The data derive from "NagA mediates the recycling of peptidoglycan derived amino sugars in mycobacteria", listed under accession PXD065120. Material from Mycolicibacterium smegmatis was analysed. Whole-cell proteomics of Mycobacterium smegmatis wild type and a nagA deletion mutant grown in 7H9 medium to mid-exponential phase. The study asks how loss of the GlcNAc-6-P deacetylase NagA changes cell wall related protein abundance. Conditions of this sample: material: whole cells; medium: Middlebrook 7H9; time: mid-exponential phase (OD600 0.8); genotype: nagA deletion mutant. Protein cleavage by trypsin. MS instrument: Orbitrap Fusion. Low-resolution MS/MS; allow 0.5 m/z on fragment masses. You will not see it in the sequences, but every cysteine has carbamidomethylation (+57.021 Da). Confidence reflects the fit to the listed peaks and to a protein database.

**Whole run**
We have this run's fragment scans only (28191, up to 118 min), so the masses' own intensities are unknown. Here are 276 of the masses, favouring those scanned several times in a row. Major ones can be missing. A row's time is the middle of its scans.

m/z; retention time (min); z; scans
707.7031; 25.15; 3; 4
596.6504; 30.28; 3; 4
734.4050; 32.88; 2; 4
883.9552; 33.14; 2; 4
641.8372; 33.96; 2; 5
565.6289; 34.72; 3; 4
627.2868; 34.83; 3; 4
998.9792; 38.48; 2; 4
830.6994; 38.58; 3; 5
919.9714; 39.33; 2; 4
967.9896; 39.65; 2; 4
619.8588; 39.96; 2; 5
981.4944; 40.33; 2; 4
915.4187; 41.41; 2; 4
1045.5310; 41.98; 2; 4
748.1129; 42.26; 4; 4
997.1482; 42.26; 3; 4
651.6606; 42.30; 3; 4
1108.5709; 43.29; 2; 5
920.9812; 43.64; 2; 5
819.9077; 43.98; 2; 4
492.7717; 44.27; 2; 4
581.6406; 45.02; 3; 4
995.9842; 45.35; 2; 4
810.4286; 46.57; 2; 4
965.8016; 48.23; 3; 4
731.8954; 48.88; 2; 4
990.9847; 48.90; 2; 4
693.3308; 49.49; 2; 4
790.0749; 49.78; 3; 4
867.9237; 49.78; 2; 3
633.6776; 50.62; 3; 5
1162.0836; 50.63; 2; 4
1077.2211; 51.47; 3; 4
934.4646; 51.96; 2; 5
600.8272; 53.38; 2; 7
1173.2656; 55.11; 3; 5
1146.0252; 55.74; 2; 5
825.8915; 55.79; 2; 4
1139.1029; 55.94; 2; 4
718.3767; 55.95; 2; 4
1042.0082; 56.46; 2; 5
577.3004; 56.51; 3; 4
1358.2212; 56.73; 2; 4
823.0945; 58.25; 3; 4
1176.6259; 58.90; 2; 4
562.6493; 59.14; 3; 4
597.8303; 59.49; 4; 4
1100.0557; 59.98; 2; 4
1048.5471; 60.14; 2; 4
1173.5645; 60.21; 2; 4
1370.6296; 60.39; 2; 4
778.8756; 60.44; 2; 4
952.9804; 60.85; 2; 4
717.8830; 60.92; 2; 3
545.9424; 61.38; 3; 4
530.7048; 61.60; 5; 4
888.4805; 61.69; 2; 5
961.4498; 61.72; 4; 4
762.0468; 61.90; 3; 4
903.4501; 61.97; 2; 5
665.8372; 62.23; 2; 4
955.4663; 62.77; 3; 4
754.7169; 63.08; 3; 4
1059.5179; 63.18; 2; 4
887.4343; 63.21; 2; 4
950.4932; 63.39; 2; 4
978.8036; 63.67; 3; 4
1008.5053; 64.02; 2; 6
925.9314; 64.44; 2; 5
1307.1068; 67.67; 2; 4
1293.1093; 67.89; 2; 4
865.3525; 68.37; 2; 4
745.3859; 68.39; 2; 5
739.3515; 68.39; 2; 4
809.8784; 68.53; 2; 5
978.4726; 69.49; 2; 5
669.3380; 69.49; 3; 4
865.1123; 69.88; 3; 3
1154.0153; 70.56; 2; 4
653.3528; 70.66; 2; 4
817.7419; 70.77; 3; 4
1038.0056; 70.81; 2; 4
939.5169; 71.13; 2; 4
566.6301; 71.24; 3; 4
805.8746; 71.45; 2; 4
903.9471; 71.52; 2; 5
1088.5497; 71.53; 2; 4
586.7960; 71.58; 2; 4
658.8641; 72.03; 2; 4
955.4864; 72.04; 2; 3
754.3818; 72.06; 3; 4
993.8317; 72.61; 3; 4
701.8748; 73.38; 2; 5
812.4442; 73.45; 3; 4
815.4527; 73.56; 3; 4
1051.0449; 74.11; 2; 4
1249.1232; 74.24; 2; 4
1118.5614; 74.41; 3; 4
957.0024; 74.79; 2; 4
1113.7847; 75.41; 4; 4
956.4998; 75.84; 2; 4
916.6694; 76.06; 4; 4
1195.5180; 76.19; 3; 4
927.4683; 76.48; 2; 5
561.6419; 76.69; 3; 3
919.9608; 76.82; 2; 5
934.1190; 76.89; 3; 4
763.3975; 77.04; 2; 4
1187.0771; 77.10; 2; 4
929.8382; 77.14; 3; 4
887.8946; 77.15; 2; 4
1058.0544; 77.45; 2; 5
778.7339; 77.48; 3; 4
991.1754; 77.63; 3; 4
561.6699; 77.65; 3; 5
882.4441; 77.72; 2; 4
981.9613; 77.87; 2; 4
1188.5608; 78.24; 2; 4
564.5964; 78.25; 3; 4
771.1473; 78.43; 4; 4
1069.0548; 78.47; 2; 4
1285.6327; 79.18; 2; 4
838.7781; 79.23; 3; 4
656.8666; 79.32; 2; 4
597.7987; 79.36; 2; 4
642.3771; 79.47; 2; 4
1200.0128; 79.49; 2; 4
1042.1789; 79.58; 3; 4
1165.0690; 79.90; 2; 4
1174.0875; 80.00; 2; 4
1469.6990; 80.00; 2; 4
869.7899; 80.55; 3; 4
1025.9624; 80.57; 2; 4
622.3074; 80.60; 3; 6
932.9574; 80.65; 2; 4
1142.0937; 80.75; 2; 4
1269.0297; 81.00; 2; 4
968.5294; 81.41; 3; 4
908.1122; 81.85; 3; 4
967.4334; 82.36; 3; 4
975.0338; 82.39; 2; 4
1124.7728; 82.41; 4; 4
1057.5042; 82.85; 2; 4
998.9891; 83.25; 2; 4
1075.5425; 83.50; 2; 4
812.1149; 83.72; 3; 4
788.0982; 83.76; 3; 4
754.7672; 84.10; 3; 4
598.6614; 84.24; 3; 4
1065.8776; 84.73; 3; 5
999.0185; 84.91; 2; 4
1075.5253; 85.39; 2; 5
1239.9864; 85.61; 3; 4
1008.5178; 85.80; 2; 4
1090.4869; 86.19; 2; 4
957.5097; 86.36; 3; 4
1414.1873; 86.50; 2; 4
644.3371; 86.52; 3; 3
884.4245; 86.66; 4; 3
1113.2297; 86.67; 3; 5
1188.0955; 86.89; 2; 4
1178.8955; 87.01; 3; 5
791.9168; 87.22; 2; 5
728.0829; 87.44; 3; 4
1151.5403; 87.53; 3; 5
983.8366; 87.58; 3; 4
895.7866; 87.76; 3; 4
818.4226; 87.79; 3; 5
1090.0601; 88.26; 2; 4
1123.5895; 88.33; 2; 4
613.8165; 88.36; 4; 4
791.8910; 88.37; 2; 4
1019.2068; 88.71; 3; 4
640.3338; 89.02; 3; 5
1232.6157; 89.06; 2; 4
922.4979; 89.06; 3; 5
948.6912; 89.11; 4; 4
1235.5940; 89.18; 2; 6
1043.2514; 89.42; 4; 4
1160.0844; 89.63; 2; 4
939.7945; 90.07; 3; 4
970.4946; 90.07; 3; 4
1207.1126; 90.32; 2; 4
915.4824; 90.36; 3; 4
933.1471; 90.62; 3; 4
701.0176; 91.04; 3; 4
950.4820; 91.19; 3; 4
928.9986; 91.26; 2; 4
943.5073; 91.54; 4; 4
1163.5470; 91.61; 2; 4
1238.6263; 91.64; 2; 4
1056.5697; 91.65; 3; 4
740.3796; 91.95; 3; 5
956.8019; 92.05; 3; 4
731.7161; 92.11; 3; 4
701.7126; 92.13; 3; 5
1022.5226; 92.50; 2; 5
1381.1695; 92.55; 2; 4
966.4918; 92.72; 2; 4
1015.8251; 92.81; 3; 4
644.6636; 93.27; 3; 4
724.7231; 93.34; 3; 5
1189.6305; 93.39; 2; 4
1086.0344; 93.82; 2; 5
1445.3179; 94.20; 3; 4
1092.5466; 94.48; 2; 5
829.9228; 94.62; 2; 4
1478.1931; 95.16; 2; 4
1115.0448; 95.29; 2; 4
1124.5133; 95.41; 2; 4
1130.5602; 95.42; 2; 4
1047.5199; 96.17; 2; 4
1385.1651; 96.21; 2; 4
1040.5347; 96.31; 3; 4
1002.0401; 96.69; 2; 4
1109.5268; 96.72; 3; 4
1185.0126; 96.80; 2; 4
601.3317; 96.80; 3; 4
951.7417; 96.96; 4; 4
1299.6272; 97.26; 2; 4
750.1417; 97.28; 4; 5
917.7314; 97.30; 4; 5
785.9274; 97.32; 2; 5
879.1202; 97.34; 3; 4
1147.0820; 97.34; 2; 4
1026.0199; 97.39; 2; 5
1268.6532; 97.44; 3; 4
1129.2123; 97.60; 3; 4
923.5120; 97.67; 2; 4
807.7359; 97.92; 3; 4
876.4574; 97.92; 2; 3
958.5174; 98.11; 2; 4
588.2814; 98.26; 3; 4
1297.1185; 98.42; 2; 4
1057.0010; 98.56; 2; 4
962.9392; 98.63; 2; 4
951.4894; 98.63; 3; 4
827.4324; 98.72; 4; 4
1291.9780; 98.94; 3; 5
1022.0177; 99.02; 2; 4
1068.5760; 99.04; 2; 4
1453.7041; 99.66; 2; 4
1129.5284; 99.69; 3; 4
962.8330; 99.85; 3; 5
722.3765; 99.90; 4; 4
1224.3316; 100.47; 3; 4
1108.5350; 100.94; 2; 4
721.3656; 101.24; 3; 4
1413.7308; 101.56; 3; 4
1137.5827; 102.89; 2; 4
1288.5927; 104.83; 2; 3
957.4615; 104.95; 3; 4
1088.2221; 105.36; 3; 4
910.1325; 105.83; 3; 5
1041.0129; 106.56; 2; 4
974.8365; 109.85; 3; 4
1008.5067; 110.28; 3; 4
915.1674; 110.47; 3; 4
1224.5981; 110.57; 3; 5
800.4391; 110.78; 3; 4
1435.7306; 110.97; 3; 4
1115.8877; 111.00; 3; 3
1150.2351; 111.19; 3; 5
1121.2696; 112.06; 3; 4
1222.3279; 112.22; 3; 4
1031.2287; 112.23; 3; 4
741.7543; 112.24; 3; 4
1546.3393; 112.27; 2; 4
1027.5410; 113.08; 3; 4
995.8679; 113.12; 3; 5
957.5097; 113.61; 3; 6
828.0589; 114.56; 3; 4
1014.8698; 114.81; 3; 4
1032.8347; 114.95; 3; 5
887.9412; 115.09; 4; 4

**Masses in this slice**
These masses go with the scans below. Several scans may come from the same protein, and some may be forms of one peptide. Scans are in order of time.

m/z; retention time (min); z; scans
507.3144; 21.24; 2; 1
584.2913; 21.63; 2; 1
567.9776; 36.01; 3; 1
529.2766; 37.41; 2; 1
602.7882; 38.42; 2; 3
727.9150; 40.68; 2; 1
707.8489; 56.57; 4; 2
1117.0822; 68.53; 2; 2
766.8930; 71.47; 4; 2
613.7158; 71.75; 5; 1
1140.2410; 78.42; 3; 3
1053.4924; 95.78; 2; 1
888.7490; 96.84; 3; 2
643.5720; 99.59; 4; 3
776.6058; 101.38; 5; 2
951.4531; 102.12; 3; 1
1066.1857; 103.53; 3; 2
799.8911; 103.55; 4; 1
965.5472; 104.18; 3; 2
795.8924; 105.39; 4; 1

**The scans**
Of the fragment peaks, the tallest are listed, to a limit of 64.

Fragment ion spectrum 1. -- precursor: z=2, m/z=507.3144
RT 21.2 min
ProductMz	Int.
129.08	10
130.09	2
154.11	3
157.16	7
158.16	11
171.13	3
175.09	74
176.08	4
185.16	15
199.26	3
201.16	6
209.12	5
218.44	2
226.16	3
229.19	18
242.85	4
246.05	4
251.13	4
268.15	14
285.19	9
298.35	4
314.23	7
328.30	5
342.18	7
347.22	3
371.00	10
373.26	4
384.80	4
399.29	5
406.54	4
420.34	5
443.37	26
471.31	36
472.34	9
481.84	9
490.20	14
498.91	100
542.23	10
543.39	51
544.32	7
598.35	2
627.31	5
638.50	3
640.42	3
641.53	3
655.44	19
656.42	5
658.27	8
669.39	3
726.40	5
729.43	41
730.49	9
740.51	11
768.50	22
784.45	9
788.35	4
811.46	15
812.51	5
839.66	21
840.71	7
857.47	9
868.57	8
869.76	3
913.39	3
Sequences that fit:
#1 KRADAILAR (99%)
From: NAD(P)H nitroreductase acg (MSMEI_5108, I7G751)
Marked peaks:
157.16  y1-H2O
158.16  y1-NH3
175.09  y1
229.19  y2-NH3
246.05  y2
268.15  b2-NH3
285.19  b2
328.30  a3
342.18  y3-NH3
443.37  y8++ or a4
471.31  b4
472.34  y4
542.23  b5
543.39  y5
544.32  y5 M+1
640.42  y6-H2O
655.44  b6
656.42  b6 M+1
658.27  y6
729.43  y7
730.49  y7 M+1
740.51  a7
768.50  b7
839.66  b8
840.71  b8 M+1
868.57  y8-NH3
869.76  y8-NH3 M+1

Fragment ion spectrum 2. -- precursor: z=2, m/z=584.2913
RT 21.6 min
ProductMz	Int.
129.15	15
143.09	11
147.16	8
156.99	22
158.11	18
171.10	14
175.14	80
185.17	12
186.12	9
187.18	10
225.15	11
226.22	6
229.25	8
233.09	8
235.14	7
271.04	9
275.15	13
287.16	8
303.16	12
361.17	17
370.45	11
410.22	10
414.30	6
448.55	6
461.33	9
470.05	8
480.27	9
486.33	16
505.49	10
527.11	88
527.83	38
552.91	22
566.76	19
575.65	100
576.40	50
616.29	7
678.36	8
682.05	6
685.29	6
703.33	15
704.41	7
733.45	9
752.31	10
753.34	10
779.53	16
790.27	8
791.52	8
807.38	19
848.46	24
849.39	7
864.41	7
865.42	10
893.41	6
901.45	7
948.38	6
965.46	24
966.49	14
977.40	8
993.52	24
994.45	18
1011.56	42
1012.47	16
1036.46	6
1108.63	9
Sequences that fit:
#1 RYGTLSEGER (99%)
From: ABC-type molybdenum transport system, ATPase component (MSMEG_1046, A0QRA5)
Marked peaks:
129.15  a1
175.14  y1
287.16  y2-NH3
303.16  b2-NH3
361.17  y3
461.33  b4-NH3
575.65  precursor-H2O++
678.36  b6
790.27  b7-NH3
791.52  y7
807.38  b7
848.46  y8
849.39  y8 M+1
864.41  b8
965.46  a9
993.52  b9
1011.56  y9
1012.47  y9 M+1

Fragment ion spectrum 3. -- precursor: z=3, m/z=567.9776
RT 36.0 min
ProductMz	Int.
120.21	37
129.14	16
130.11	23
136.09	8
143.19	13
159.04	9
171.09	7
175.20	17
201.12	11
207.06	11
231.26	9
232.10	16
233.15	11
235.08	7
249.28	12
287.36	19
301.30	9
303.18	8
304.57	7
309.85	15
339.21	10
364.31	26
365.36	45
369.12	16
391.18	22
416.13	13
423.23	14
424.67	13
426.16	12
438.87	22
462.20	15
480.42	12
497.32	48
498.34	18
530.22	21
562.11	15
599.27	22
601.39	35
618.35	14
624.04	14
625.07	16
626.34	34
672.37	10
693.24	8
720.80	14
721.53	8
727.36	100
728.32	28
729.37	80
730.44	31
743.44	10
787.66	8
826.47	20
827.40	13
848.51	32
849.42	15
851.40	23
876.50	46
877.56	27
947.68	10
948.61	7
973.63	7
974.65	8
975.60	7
Sequences that fit:
#1 SFRPLQFVTEGHRK (99%)
From: NAD(P)H nitroreductase acg (MSMEI_5108, I7G751)
Marked peaks:
120.21  imm. F
129.14  y1-H2O
130.11  y1-NH3
207.06  a2
235.08  b2
249.28  y4++
301.30  b5++
303.18  y2
364.31  y6++
365.36  b6++
391.18  b3
423.23  y3-NH3
438.87  b7++
497.32  y4
498.34  y4 M+1
562.11  precursor-H2O+++
601.39  b5
626.34  y5
727.36  y6
728.32  y6 M+1
729.37  b6
730.44  b6 M+1
826.47  y7
827.40  y7 M+1
876.50  b7
877.56  b7 M+1
973.63  y8
975.60  b8

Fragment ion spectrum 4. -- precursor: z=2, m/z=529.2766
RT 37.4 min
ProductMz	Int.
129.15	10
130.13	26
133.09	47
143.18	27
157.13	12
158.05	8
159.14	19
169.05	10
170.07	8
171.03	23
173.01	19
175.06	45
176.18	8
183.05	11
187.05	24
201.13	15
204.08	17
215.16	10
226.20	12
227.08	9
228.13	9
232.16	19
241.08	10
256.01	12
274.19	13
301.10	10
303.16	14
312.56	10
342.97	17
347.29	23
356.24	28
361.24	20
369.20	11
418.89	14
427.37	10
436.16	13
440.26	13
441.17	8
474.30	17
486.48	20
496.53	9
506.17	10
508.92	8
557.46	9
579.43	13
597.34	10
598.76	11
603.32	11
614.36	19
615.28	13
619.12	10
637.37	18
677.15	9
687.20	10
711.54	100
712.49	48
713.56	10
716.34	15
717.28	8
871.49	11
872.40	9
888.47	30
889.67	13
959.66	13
Sequences that fit:
#1 DACPQVLVR (99%)
From: NAD(P)H nitroreductase acg (MSMEI_5108, I7G751)
Marked peaks:
157.13  y1-H2O
159.14  a2
169.05  b2-H2O
175.06  y1
187.05  b2
274.19  y2
347.29  b3
356.24  y6++
369.20  y3-H2O
486.48  y4
614.36  y5
711.54  y6
712.49  y6 M+1
871.49  y7

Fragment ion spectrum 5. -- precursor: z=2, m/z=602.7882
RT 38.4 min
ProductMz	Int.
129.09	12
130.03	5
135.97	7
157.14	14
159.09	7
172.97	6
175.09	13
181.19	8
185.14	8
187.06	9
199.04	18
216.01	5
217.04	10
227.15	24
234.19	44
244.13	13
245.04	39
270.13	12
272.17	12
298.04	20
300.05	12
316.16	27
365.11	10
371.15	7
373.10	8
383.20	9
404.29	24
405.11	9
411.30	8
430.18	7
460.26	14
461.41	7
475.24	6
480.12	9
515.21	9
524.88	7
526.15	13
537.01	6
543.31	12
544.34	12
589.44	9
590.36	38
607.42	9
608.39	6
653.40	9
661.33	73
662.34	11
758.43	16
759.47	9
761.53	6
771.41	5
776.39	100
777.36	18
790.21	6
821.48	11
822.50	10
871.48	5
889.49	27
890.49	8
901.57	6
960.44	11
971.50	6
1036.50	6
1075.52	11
Sequences that fit:
#1 EDALDAGEGLSK (99%)
From: NAD(P)H nitroreductase acg (MSMEI_5108, I7G751)
Marked peaks:
129.09  y1-H2O
217.04  a2
227.15  b2-H2O
234.19  y2
245.04  b2
298.04  b3-H2O
316.16  b3
404.29  y4
405.11  y4 M+1
411.30  b4-H2O
526.15  b5-H2O
544.34  b5
590.36  y6
661.33  y7
662.34  y7 M+1
758.43  y8-H2O
759.47  y8-H2O M+1
776.39  y8
777.36  y8 M+1
871.48  y9-H2O
889.49  y9
890.49  y9 M+1
960.44  y10
971.50  b10
1075.52  y11

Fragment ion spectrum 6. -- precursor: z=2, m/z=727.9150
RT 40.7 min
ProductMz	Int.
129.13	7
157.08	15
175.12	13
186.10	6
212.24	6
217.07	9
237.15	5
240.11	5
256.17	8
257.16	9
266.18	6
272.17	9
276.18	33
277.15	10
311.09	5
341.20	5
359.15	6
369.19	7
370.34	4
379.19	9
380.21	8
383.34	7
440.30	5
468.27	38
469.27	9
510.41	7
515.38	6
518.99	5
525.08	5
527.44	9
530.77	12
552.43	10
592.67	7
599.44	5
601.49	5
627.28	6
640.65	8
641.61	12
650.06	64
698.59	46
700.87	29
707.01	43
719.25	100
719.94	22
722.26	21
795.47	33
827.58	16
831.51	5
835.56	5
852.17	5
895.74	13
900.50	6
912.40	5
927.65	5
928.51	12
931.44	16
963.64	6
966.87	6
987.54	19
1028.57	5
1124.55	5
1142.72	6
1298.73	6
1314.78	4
Sequences that fit:
#1 RPVDAFLEVRPR (99%)
From: NAD(P)H nitroreductase acg (MSMEI_5108, I7G751)
Marked peaks:
129.13  a1
157.08  y1-H2O
175.12  y1
237.15  b2-NH3
272.17  y2
440.30  a4
468.27  b4
469.27  b4 M+1
510.41  y4-NH3
527.44  y4
601.49  y10++
650.06  y11++
719.25  precursor-H2O++
900.50  a8
928.51  b8
987.54  y8
1298.73  y11

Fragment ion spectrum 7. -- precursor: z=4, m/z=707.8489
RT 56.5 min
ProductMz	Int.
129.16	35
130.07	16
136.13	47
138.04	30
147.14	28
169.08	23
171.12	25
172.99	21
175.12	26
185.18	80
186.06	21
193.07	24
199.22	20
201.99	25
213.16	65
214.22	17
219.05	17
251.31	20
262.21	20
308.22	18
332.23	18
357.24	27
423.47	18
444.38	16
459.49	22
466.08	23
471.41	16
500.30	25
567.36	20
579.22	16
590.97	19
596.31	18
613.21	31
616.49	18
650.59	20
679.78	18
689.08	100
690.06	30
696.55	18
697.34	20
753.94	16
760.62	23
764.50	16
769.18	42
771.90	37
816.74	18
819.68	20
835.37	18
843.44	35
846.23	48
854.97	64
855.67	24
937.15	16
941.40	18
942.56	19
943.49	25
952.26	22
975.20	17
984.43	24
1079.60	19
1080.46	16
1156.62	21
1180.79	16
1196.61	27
Sequences that fit:
#1 VLLECTM[Oxidation]SGLATCPVTHVTELHTSR (99%)
From: NAD(P)H nitroreductase acg (MSMEI_5108, I7G751)
Marked peaks:
175.12  y1
185.18  a2
213.16  b2
262.21  y2
308.22  b3-H2O or b5++
500.30  y4
590.97  y10++
596.31  y5-NH3 or b11++
613.21  y5
689.08  y12++
769.18  y13++
819.68  y14++
835.37  a7 or y22+++
843.44  y7
854.97  y15++
942.56  y8
984.43  b18-H2O++
1079.60  y9

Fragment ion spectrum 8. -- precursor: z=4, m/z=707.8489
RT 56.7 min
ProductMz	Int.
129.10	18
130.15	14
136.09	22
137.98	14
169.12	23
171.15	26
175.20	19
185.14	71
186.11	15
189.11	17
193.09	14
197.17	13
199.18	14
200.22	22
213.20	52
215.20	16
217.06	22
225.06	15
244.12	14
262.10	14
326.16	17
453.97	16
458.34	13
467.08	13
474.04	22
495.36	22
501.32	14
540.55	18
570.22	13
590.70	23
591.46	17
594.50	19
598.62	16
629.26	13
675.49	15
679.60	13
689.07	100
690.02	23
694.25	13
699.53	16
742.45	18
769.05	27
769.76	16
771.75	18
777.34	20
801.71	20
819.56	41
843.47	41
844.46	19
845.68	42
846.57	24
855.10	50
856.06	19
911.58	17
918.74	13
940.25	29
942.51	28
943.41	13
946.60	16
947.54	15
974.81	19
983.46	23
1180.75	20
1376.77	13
The same precursor as scan 7 and at about the same time. Shared peaks include that scan's y1, y2, y7, y8, y12++, y13++, y14++ and y15++.
Sequences that fit:
#1 VLLECTM[Oxidation]SGLATCPVTHVTELHTSR (99%)
From: NAD(P)H nitroreductase acg (MSMEI_5108, I7G751)
Marked peaks:
175.20  y1
185.14  a2
213.20  b2
244.12  y2-H2O
262.10  y2
326.16  b3
540.55  y9++
689.07  y12++
742.45  y6
769.05  y13++
819.56  y14++
843.47  y7
844.46  y7 M+1
855.10  y15++
911.58  y16++
940.25  y17++
942.51  y8
943.41  y8 M+1
983.46  y18++
1180.75  y10
1376.77  y12

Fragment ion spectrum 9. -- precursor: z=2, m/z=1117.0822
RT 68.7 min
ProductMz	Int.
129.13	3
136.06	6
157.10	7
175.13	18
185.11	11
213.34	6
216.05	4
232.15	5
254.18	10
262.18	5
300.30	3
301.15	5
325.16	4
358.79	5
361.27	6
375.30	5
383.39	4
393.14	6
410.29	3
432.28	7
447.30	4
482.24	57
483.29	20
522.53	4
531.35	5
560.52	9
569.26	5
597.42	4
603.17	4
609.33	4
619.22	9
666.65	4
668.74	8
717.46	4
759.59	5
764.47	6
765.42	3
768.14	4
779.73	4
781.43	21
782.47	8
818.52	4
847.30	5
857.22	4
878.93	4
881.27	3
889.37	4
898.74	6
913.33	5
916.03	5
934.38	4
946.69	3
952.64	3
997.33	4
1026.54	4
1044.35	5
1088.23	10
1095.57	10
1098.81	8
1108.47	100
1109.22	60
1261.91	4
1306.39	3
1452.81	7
Sequences that fit:
#1 RPALNNDAATIVVLSTDGYSR (99%)
From: NAD(P)H nitroreductase acg (MSMEI_5108, I7G751)
Marked peaks:
129.13  a1
136.06  imm. Y
157.10  y1-H2O
175.13  y1
254.18  b2
262.18  y2
325.16  b3
410.29  a4
482.24  y4
483.29  y4 M+1
560.52  b11-H2O++
597.42  y5
619.22  b12++
764.47  b7-NH3
765.42  b7-NH3 M+1
781.43  b7
782.47  b7 M+1
1108.47  precursor-H2O++
1452.81  y14

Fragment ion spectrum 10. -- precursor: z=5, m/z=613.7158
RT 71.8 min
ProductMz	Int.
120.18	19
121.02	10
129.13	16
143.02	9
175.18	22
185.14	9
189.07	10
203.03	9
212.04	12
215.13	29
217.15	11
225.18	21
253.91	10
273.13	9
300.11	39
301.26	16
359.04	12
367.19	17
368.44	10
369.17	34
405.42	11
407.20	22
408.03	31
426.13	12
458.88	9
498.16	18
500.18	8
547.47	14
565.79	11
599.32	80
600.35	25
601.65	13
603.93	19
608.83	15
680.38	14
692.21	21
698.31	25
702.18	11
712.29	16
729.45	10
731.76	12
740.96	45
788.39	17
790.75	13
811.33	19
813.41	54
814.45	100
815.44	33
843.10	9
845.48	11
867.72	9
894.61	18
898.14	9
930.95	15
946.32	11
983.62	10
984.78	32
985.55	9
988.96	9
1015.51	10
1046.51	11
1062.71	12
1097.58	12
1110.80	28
Sequences that fit:
#1 FPNPNDRDHLATLSFRPLQFVTEGHR (90%)
From: NAD(P)H nitroreductase acg (MSMEI_5108, I7G751)
Marked peaks:
175.18  y1
185.14  y3++
217.15  a2
300.11  y5++
359.04  b3
369.17  y3
498.16  y4
547.47  b9++
599.32  y5
600.35  y5 M+1
603.93  b10++
680.38  y6-H2O
698.31  y6
740.96  b19+++
813.41  a7
845.48  y7
894.61  y15++
1110.80  b19++

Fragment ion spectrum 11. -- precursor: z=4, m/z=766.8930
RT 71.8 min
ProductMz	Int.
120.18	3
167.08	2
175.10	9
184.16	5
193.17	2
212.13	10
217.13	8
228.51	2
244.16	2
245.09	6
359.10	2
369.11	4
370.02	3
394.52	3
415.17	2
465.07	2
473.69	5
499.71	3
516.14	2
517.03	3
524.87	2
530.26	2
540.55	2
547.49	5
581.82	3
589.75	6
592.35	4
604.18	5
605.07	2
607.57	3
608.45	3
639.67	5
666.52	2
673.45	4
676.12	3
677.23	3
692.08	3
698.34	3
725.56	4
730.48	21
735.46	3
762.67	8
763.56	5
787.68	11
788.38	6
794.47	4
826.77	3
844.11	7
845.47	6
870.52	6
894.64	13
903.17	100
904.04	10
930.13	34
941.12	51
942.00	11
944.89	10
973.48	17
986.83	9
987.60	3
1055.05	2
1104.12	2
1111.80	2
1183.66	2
Same neutral mass as scan 10, at another charge and at about the same time. Shared peaks include scan 10's b3, y1, y3, y6, y7 and y15++.
Sequences that fit:
#1 FPNPNDRDHLATLSFRPLQFVTEGHR (99%)
From: NAD(P)H nitroreductase acg (MSMEI_5108, I7G751)
Marked peaks:
175.10  y1
217.13  a2
245.09  b2
359.10  b3
369.11  y3
698.34  y6
787.68  y13++
844.11  y14++
845.47  y7
894.64  y15++
903.17  y23+++
930.13  y16++
941.12  y24+++
973.48  y8
986.83  y17++
1055.05  y18++
1183.66  y10

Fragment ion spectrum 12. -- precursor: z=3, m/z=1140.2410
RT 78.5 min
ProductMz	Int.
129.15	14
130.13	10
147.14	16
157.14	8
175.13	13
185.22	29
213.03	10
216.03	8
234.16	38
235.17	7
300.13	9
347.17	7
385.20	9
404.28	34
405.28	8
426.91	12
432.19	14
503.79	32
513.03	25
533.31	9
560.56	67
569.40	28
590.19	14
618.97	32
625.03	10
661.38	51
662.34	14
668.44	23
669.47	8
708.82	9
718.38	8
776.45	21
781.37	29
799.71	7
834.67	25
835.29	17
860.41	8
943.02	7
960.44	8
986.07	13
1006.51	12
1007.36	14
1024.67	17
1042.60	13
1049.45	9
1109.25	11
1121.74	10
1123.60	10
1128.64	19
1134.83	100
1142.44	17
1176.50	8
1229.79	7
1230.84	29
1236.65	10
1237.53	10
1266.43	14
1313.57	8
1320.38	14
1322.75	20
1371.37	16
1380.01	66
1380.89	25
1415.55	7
Relative to scan 5, the neutral mass is about 2214.14 Da heavier. The peaks in common include that scan's y2, y4, y6, y7, y8 and y10.
Sequences that fit:
#1 RPALNNDAATIVVLSTDGYSREDALDAGEGLSK (99%)
From: NAD(P)H nitroreductase acg (MSMEI_5108, I7G751)
Marked peaks:
129.15  a1 or y1-H2O
147.14  y1
234.16  y2
347.17  y3
404.28  y4
405.28  y4 M+1
426.91  b8++
503.79  b10-H2O++
513.03  b10++
533.31  y5
569.40  b11++
590.19  y6
618.97  b12++
661.38  y7
662.34  y7 M+1
668.44  b13++
776.45  y8
781.37  b7
834.67  y16++
960.44  y10
986.07  y19++
1006.51  b10-H2O
1024.67  b10
1042.60  y20++
1236.65  b12
1237.53  b12 M+1
1380.01  b26++
1415.55  b27++

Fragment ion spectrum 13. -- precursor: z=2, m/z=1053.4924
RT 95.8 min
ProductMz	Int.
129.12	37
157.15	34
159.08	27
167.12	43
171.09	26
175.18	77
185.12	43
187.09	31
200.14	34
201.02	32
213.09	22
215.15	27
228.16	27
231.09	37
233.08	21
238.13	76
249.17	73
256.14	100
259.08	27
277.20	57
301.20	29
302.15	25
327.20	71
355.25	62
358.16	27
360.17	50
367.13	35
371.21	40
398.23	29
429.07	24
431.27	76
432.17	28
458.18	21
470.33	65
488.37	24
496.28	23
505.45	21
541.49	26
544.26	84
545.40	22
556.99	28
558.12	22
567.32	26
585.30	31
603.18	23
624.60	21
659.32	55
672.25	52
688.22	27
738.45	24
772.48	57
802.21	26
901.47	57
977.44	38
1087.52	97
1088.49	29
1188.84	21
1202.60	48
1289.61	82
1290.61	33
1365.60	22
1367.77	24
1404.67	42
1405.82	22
Sequences that fit:
#1 EFAPSAVDSDWELDIAGQR (99%)
From: Probable malate:quinone oxidoreductase (mqo, A0QVL2)
Marked peaks:
157.15  y1-H2O
159.08  imm. W
175.18  y1
249.17  a2
259.08  b2-H2O
277.20  b2
360.17  y3
431.27  y4
432.17  y4 M+1
544.26  y5 or y9++
585.30  b6-H2O
603.18  b6
659.32  y6
772.48  y7
901.47  y8
1087.52  y9
1088.49  y9 M+1
1202.60  y10
1289.61  y11
1290.61  y11 M+1
1404.67  y12
1405.82  y12 M+1

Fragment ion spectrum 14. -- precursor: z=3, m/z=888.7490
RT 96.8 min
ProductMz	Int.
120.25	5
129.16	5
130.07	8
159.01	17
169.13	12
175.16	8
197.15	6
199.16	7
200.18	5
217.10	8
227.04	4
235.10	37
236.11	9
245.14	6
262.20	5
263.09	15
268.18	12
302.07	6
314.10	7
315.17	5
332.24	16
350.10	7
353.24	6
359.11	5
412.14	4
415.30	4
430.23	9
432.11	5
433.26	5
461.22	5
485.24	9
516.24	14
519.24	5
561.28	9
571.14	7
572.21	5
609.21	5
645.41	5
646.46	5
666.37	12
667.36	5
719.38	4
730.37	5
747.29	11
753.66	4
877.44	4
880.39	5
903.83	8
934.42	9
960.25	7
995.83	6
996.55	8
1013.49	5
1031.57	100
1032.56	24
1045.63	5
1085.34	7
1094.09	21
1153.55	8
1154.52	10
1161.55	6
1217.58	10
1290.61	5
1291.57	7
Sequences that fit:
#1 DFSEPVALNWSQHGTDVDFGSLSR (99%)
From: Probable malate:quinone oxidoreductase (mqo, A0QVL2)
Marked peaks:
120.25  imm. F
159.01  imm. W
175.16  y1
235.10  a2
262.20  y2
263.09  b2
332.24  b3-H2O
350.10  b3
430.23  b8++
461.22  b4-H2O
519.24  y5
666.37  y6
667.36  y6 M+1
747.29  b13-H2O++
753.66  y14++
880.39  y8
960.25  y17++
1153.55  y11
1290.61  y12

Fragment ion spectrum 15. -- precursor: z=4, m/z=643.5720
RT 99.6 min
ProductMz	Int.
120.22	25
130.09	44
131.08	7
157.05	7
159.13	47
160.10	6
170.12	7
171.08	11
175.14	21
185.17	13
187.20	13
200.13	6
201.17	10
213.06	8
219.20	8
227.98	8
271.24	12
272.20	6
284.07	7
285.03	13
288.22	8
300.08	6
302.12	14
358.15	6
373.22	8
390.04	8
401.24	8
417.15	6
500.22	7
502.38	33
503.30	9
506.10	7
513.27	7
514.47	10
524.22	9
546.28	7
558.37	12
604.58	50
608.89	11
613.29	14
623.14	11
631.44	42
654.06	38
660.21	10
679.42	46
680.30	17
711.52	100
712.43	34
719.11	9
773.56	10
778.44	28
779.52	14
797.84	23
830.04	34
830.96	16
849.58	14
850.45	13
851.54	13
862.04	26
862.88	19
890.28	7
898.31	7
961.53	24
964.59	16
Sequences that fit:
#1 RTDRLPM[Oxidation]SAYVDWDAFETLLR (99%)
From: NAD(P)H nitroreductase acg (MSMEI_5108, I7G751)
Marked peaks:
120.22  imm. F
157.05  y1-H2O
159.13  imm. W
175.14  y1
187.20  b3++
201.17  y3++
271.24  y2-NH3
288.22  y2
373.22  b3
390.04  y6++
401.24  y3
502.38  y4
503.30  y4 M+1
604.58  b10++
631.44  y5
654.06  b11++
711.52  b12++
778.44  y6
779.52  y6 M+1
849.58  y7
862.04  b14++
964.59  y8

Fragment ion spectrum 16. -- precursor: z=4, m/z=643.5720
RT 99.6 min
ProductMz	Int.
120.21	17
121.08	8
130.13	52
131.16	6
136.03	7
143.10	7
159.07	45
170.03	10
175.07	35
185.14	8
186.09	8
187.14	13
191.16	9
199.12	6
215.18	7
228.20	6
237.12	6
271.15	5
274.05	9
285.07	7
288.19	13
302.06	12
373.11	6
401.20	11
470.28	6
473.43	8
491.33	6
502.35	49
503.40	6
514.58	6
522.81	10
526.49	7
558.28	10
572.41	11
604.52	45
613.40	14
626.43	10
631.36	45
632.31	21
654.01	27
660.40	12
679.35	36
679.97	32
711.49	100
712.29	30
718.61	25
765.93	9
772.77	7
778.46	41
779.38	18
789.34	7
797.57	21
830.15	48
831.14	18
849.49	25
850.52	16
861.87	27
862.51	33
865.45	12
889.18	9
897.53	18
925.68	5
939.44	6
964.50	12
Same precursor as scan 15 and at about the same time. Recurring here: scan 15's y1, y2, y3, y4, y5, y6, y7 and y8.
Sequences that fit:
#1 RTDRLPM[Oxidation]SAYVDWDAFETLLR (99%)
From: NAD(P)H nitroreductase acg (MSMEI_5108, I7G751)
Marked peaks:
120.21  imm. F
136.03  imm. Y
159.07  imm. W
175.07  y1
187.14  b3++
271.15  y2-NH3
288.19  y2
373.11  b3
401.20  y3
502.35  y4
503.40  y4 M+1
522.81  b9++
604.52  b10++
613.40  y5-H2O
631.36  y5
632.31  y5 M+1
654.01  b11++
711.49  b12++
778.46  y6
779.38  y6 M+1
849.49  y7
850.52  y7 M+1
861.87  b14++
897.53  b15++
964.50  y8

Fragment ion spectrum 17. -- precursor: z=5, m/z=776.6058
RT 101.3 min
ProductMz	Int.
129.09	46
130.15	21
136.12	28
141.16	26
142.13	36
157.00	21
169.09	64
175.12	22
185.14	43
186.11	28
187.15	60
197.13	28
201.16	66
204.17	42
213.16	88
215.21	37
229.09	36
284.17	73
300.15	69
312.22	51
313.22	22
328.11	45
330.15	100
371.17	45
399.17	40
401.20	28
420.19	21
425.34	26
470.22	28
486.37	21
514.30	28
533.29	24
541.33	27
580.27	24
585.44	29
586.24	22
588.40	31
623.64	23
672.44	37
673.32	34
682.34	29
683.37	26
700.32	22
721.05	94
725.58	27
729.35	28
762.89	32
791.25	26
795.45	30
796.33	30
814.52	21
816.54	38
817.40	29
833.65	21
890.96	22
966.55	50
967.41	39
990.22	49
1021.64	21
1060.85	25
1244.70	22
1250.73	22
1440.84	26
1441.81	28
Sequences that fit:
#1 LTDLAADPDAPAMVLVTHHVEEIPVGFSHGLILSEGK (99%)
From: ABC-type molybdenum transport system, ATPase component (MSMEG_1046, A0QRA5)
Marked peaks:
129.09  y1-H2O
187.15  a2
197.13  b2-H2O
204.17  y2
215.21  b2
312.22  b3-H2O
330.15  b3
420.19  y4
425.34  b4-H2O
486.37  a5
514.30  b5
533.29  y5
585.44  b6
672.44  y13++ or a7
682.34  b7-H2O
700.32  b7
721.05  y14++
729.35  y20+++
762.89  y21+++
816.54  y8
833.65  y23+++
966.55  y27+++
990.22  y28+++
1060.85  y30+++
1244.70  y12
1440.84  y14
1441.81  y14 M+1

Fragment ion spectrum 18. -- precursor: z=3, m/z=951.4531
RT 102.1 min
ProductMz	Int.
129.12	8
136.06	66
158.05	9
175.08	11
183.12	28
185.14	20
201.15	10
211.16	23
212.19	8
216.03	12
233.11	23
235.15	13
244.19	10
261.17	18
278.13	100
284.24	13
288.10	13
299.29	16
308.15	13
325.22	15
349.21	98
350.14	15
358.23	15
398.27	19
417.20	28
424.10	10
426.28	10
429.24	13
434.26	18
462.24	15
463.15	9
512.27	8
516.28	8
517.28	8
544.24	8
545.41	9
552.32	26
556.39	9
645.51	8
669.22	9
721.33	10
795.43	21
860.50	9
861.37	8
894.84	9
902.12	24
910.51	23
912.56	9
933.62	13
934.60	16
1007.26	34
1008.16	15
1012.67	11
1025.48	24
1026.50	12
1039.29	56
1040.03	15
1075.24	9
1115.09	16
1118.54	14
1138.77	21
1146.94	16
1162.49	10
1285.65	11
Sequences that fit:
#1 YNALVTNPLFASM[Oxidation]EFIDDKDEFTR (99%)
From: Probable malate:quinone oxidoreductase (mqo, A0QVL2)
Marked peaks:
136.06  imm. Y
175.08  y1
261.17  b2-NH3
278.13  b2
349.21  b3
350.14  b3 M+1
398.27  y6++
434.26  a4
462.24  b4
552.32  y4
645.51  b6-NH3
795.43  y6
860.50  y14++
910.51  y7
1025.48  y8
1026.50  y8 M+1
1039.29  y17++
1285.65  y10

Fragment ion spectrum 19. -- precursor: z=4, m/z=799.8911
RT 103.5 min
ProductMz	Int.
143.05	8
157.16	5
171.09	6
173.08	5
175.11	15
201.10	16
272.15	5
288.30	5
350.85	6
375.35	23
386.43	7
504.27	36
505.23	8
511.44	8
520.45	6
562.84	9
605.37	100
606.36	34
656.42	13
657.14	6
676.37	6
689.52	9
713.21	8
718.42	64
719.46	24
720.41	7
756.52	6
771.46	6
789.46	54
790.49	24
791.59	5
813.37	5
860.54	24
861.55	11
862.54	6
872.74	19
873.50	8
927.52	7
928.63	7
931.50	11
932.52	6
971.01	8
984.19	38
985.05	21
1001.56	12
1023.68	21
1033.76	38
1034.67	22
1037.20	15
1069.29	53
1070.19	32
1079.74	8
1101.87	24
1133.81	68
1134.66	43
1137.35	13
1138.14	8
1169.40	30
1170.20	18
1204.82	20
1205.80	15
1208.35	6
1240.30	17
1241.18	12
Sequences that fit:
#1 LGDGPVHM[Oxidation]DTLGEDVREEVAEAAALTESLR (99%)
From: NAD(P)H nitroreductase acg (MSMEI_5108, I7G751)
Marked peaks:
143.05  a2
157.16  y1-H2O
171.09  b2
175.11  y1
288.30  y2
375.35  y3
504.27  y4
505.23  y4 M+1
520.45  b10++
605.37  y5
606.36  y5 M+1
656.42  b18+++
676.37  b7
689.52  b19+++
718.42  y6
719.46  y6 M+1
771.46  y7-H2O
789.46  y7
790.49  y7 M+1
860.54  y8
861.55  y8 M+1
872.74  y16++
931.50  y9
932.52  y9 M+1
984.19  b18++
1033.76  b19++
1069.29  b20++
1079.74  y20++
1133.81  b21++
1169.40  b22++
1204.82  b23++
1240.30  b24++

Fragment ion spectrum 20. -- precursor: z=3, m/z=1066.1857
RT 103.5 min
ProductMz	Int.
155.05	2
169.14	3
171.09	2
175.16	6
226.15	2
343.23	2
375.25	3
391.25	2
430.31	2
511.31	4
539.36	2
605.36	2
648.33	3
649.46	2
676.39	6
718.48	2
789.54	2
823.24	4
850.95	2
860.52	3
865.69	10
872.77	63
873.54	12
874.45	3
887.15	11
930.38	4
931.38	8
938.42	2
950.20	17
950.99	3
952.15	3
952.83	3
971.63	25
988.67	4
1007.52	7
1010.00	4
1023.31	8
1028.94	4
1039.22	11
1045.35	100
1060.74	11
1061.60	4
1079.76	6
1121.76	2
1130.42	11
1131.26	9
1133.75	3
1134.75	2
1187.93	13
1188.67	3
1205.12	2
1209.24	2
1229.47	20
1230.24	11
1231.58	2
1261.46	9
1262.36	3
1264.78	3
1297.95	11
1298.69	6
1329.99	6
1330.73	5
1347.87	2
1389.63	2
The same neutral mass as scan 19, in a different charge state and at about the same time. Shared peaks include that scan's b2, y1, y3, y8, y9, y16++ and y20++.
Sequences that fit:
#1 LGDGPVHM[Oxidation]DTLGEDVREEVAEAAALTESLR (99%)
From: NAD(P)H nitroreductase acg (MSMEI_5108, I7G751)
Marked peaks:
171.09  b2
175.16  y1
375.25  y3
823.24  b8
860.52  y8
872.77  y16++
931.38  y9
938.42  b9
1023.31  y19++
1039.22  b10
1079.76  y20++
1130.42  y21++
1187.93  y22++
1209.24  b12
1261.46  y23++

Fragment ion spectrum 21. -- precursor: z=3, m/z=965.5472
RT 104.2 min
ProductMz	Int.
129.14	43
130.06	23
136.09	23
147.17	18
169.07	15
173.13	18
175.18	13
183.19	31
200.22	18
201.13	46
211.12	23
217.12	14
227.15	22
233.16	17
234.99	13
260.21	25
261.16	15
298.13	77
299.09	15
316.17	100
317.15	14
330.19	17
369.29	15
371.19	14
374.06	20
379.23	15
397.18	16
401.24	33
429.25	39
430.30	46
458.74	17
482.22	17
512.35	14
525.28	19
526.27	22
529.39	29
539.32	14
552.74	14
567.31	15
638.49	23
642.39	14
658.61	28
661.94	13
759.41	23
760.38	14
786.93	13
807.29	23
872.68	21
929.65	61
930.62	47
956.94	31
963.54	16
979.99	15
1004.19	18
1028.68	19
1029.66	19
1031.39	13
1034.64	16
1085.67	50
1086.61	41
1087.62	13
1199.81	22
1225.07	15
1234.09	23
Sequences that fit:
#1 VTDLPLSVKPNNLASM[Oxidation]LGVGLTEVGLLK (99%)
From: Probable malate:quinone oxidoreductase (mqo, A0QVL2)
Marked peaks:
129.14  y1-H2O
147.17  y1
173.13  a2
183.19  b2-H2O
201.13  b2
260.21  y2
298.13  b3-H2O
316.17  b3
401.24  a4
429.25  b4
430.30  y4
512.35  y5-NH3
526.27  b5
529.39  y5
759.41  y7
760.38  y7 M+1
872.68  y8
929.65  y9
1028.68  y10
1085.67  y11
1086.61  y11 M+1

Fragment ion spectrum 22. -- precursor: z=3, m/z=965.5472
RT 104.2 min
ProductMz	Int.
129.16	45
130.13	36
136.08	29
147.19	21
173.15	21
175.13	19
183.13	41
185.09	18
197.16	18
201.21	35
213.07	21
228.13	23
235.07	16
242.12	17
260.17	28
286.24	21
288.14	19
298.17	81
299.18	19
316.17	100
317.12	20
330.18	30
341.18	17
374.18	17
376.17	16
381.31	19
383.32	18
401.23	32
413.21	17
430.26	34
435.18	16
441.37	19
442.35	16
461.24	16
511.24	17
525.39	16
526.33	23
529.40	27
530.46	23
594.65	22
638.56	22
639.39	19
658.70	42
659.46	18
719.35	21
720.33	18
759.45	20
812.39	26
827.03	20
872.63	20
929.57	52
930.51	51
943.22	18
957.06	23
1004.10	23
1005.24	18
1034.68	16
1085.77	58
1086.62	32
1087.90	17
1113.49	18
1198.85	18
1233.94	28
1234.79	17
Same precursor as scan 21 and at about the same time. Shared peaks include scan 21's y1, y2, y4, y5, y7, y8, y9 and y11.
Sequences that fit:
#1 VTDLPLSVKPNNLASM[Oxidation]LGVGLTEVGLLK (99%)
From: Probable malate:quinone oxidoreductase (mqo, A0QVL2)
Marked peaks:
129.16  y1-H2O
147.19  y1
173.15  a2
183.13  b2-H2O
201.21  b2
242.12  y2-H2O
260.17  y2
288.14  a3
298.17  b3-H2O
316.17  b3
413.21  y4-NH3 or b8++
430.26  y4
526.33  b5
529.40  y5
658.70  y6
759.45  y7
872.63  y8
929.57  y9
1085.77  y11
1086.62  y11 M+1
1198.85  y12
1233.94  y24++

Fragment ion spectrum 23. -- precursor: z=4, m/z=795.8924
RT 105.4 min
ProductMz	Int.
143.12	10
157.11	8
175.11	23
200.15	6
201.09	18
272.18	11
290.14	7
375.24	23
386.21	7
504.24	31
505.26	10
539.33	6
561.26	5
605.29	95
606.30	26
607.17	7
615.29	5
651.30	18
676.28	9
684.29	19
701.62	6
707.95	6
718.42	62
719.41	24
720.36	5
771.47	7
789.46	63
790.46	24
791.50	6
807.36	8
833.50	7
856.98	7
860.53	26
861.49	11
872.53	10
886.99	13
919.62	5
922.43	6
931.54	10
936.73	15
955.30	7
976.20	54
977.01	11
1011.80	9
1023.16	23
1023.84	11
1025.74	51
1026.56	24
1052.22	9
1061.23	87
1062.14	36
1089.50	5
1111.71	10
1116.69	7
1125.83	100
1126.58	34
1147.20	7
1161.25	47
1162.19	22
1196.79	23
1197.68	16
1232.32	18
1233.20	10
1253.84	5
Against scan 20, this peptide measures about 15.99 Da lighter. Shared peaks include that scan's y1, y3, y8, y9, y16++ and y19++. Moved by the same mass: that scan's b8 to 807.36, b9 to 922.43.
Sequences that fit:
#1 LGDGPVHMDTLGEDVREEVAEAAALTESLR (99%)
From: NAD(P)H nitroreductase acg (MSMEI_5108, I7G751)
Marked peaks:
143.12  a2
157.11  y1-H2O
175.11  y1
375.24  y3
504.24  y4
505.26  y4 M+1
539.33  b6
605.29  y5
606.30  y5 M+1
651.30  b18+++
676.28  b7
684.29  b19+++
718.42  y6
771.47  y7-H2O
789.46  y7
790.46  y7 M+1
807.36  b8
860.53  y8
861.49  y8 M+1
872.53  y16++
922.43  b9
931.54  y9
976.20  b18++
1023.16  y19++
1025.74  b19++
1052.22  b20-H2O++
1061.23  b20++
1116.69  b21-H2O++
1125.83  b21++
1161.25  b22++
1196.79  b23++
1232.32  b24++

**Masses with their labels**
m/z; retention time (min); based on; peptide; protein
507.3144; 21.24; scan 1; KRADAILAR; NAD(P)H nitroreductase acg (I7G751)
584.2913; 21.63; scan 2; RYGTLSEGER; ABC-type molybdenum transport system, ATPase component (A0QRA5)
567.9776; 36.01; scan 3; SFRPLQFVTEGHRK; NAD(P)H nitroreductase acg (I7G751)
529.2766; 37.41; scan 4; DACPQVLVR; NAD(P)H nitroreductase acg (I7G751)
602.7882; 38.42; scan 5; EDALDAGEGLSK; NAD(P)H nitroreductase acg (I7G751)
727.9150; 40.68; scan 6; RPVDAFLEVRPR; NAD(P)H nitroreductase acg (I7G751)
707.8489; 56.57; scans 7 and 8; VLLECTM[Oxidation]SGLATCPVTHVTELHTSR; NAD(P)H nitroreductase acg (I7G751)
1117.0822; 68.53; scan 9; RPALNNDAATIVVLSTDGYSR; NAD(P)H nitroreductase acg (I7G751)
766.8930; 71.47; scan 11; FPNPNDRDHLATLSFRPLQFVTEGHR; NAD(P)H nitroreductase acg (I7G751)
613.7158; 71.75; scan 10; FPNPNDRDHLATLSFRPLQFVTEGHR; NAD(P)H nitroreductase acg (I7G751)
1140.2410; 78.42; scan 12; RPALNNDAATIVVLSTDGYSREDALDAGEGLSK; NAD(P)H nitroreductase acg (I7G751)
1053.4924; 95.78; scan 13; EFAPSAVDSDWELDIAGQR; mqo
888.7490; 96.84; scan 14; DFSEPVALNWSQHGTDVDFGSLSR; mqo
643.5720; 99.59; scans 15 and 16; RTDRLPM[Oxidation]SAYVDWDAFETLLR; NAD(P)H nitroreductase acg (I7G751)
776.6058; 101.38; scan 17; LTDLAADPDAPAMVLVTHHVEEIPVGFSHGLILSEGK; ABC-type molybdenum transport system, ATPase component (A0QRA5)
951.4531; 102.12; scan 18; YNALVTNPLFASM[Oxidation]EFIDDKDEFTR; mqo
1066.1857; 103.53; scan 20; LGDGPVHM[Oxidation]DTLGEDVREEVAEAAALTESLR; NAD(P)H nitroreductase acg (I7G751)
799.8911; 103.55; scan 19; LGDGPVHM[Oxidation]DTLGEDVREEVAEAAALTESLR; NAD(P)H nitroreductase acg (I7G751)
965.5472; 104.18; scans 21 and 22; VTDLPLSVKPNNLASM[Oxidation]LGVGLTEVGLLK; mqo
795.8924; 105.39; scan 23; LGDGPVHMDTLGEDVREEVAEAAALTESLR; NAD(P)H nitroreductase acg (I7G751)

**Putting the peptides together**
- Scans 1, 3, 4, 5, 6, 7, 8, 9, 10, 11, 12, 15, 16, 19, 20 and 23: 11 peptides of NAD(P)H nitroreductase acg (MSMEI_5108, I7G751). These scans cover residues 86-141, 144-173, 225-282, 292-300 and 317-328 of its 329 residues.
- Scans 2 and 17: 2 peptides of ABC-type molybdenum transport system, ATPase component (MSMEG_1046, A0QRA5). These scans cover residues 151-160 and 197-233 of its 282 residues.
- Scans 13, 14, 18, 21 and 22: 4 peptides of Probable malate:quinone oxidoreductase (mqo, A0QVL2). These scans cover residues 137-160, 170-193, 336-363 and 382-400 of its 510 residues.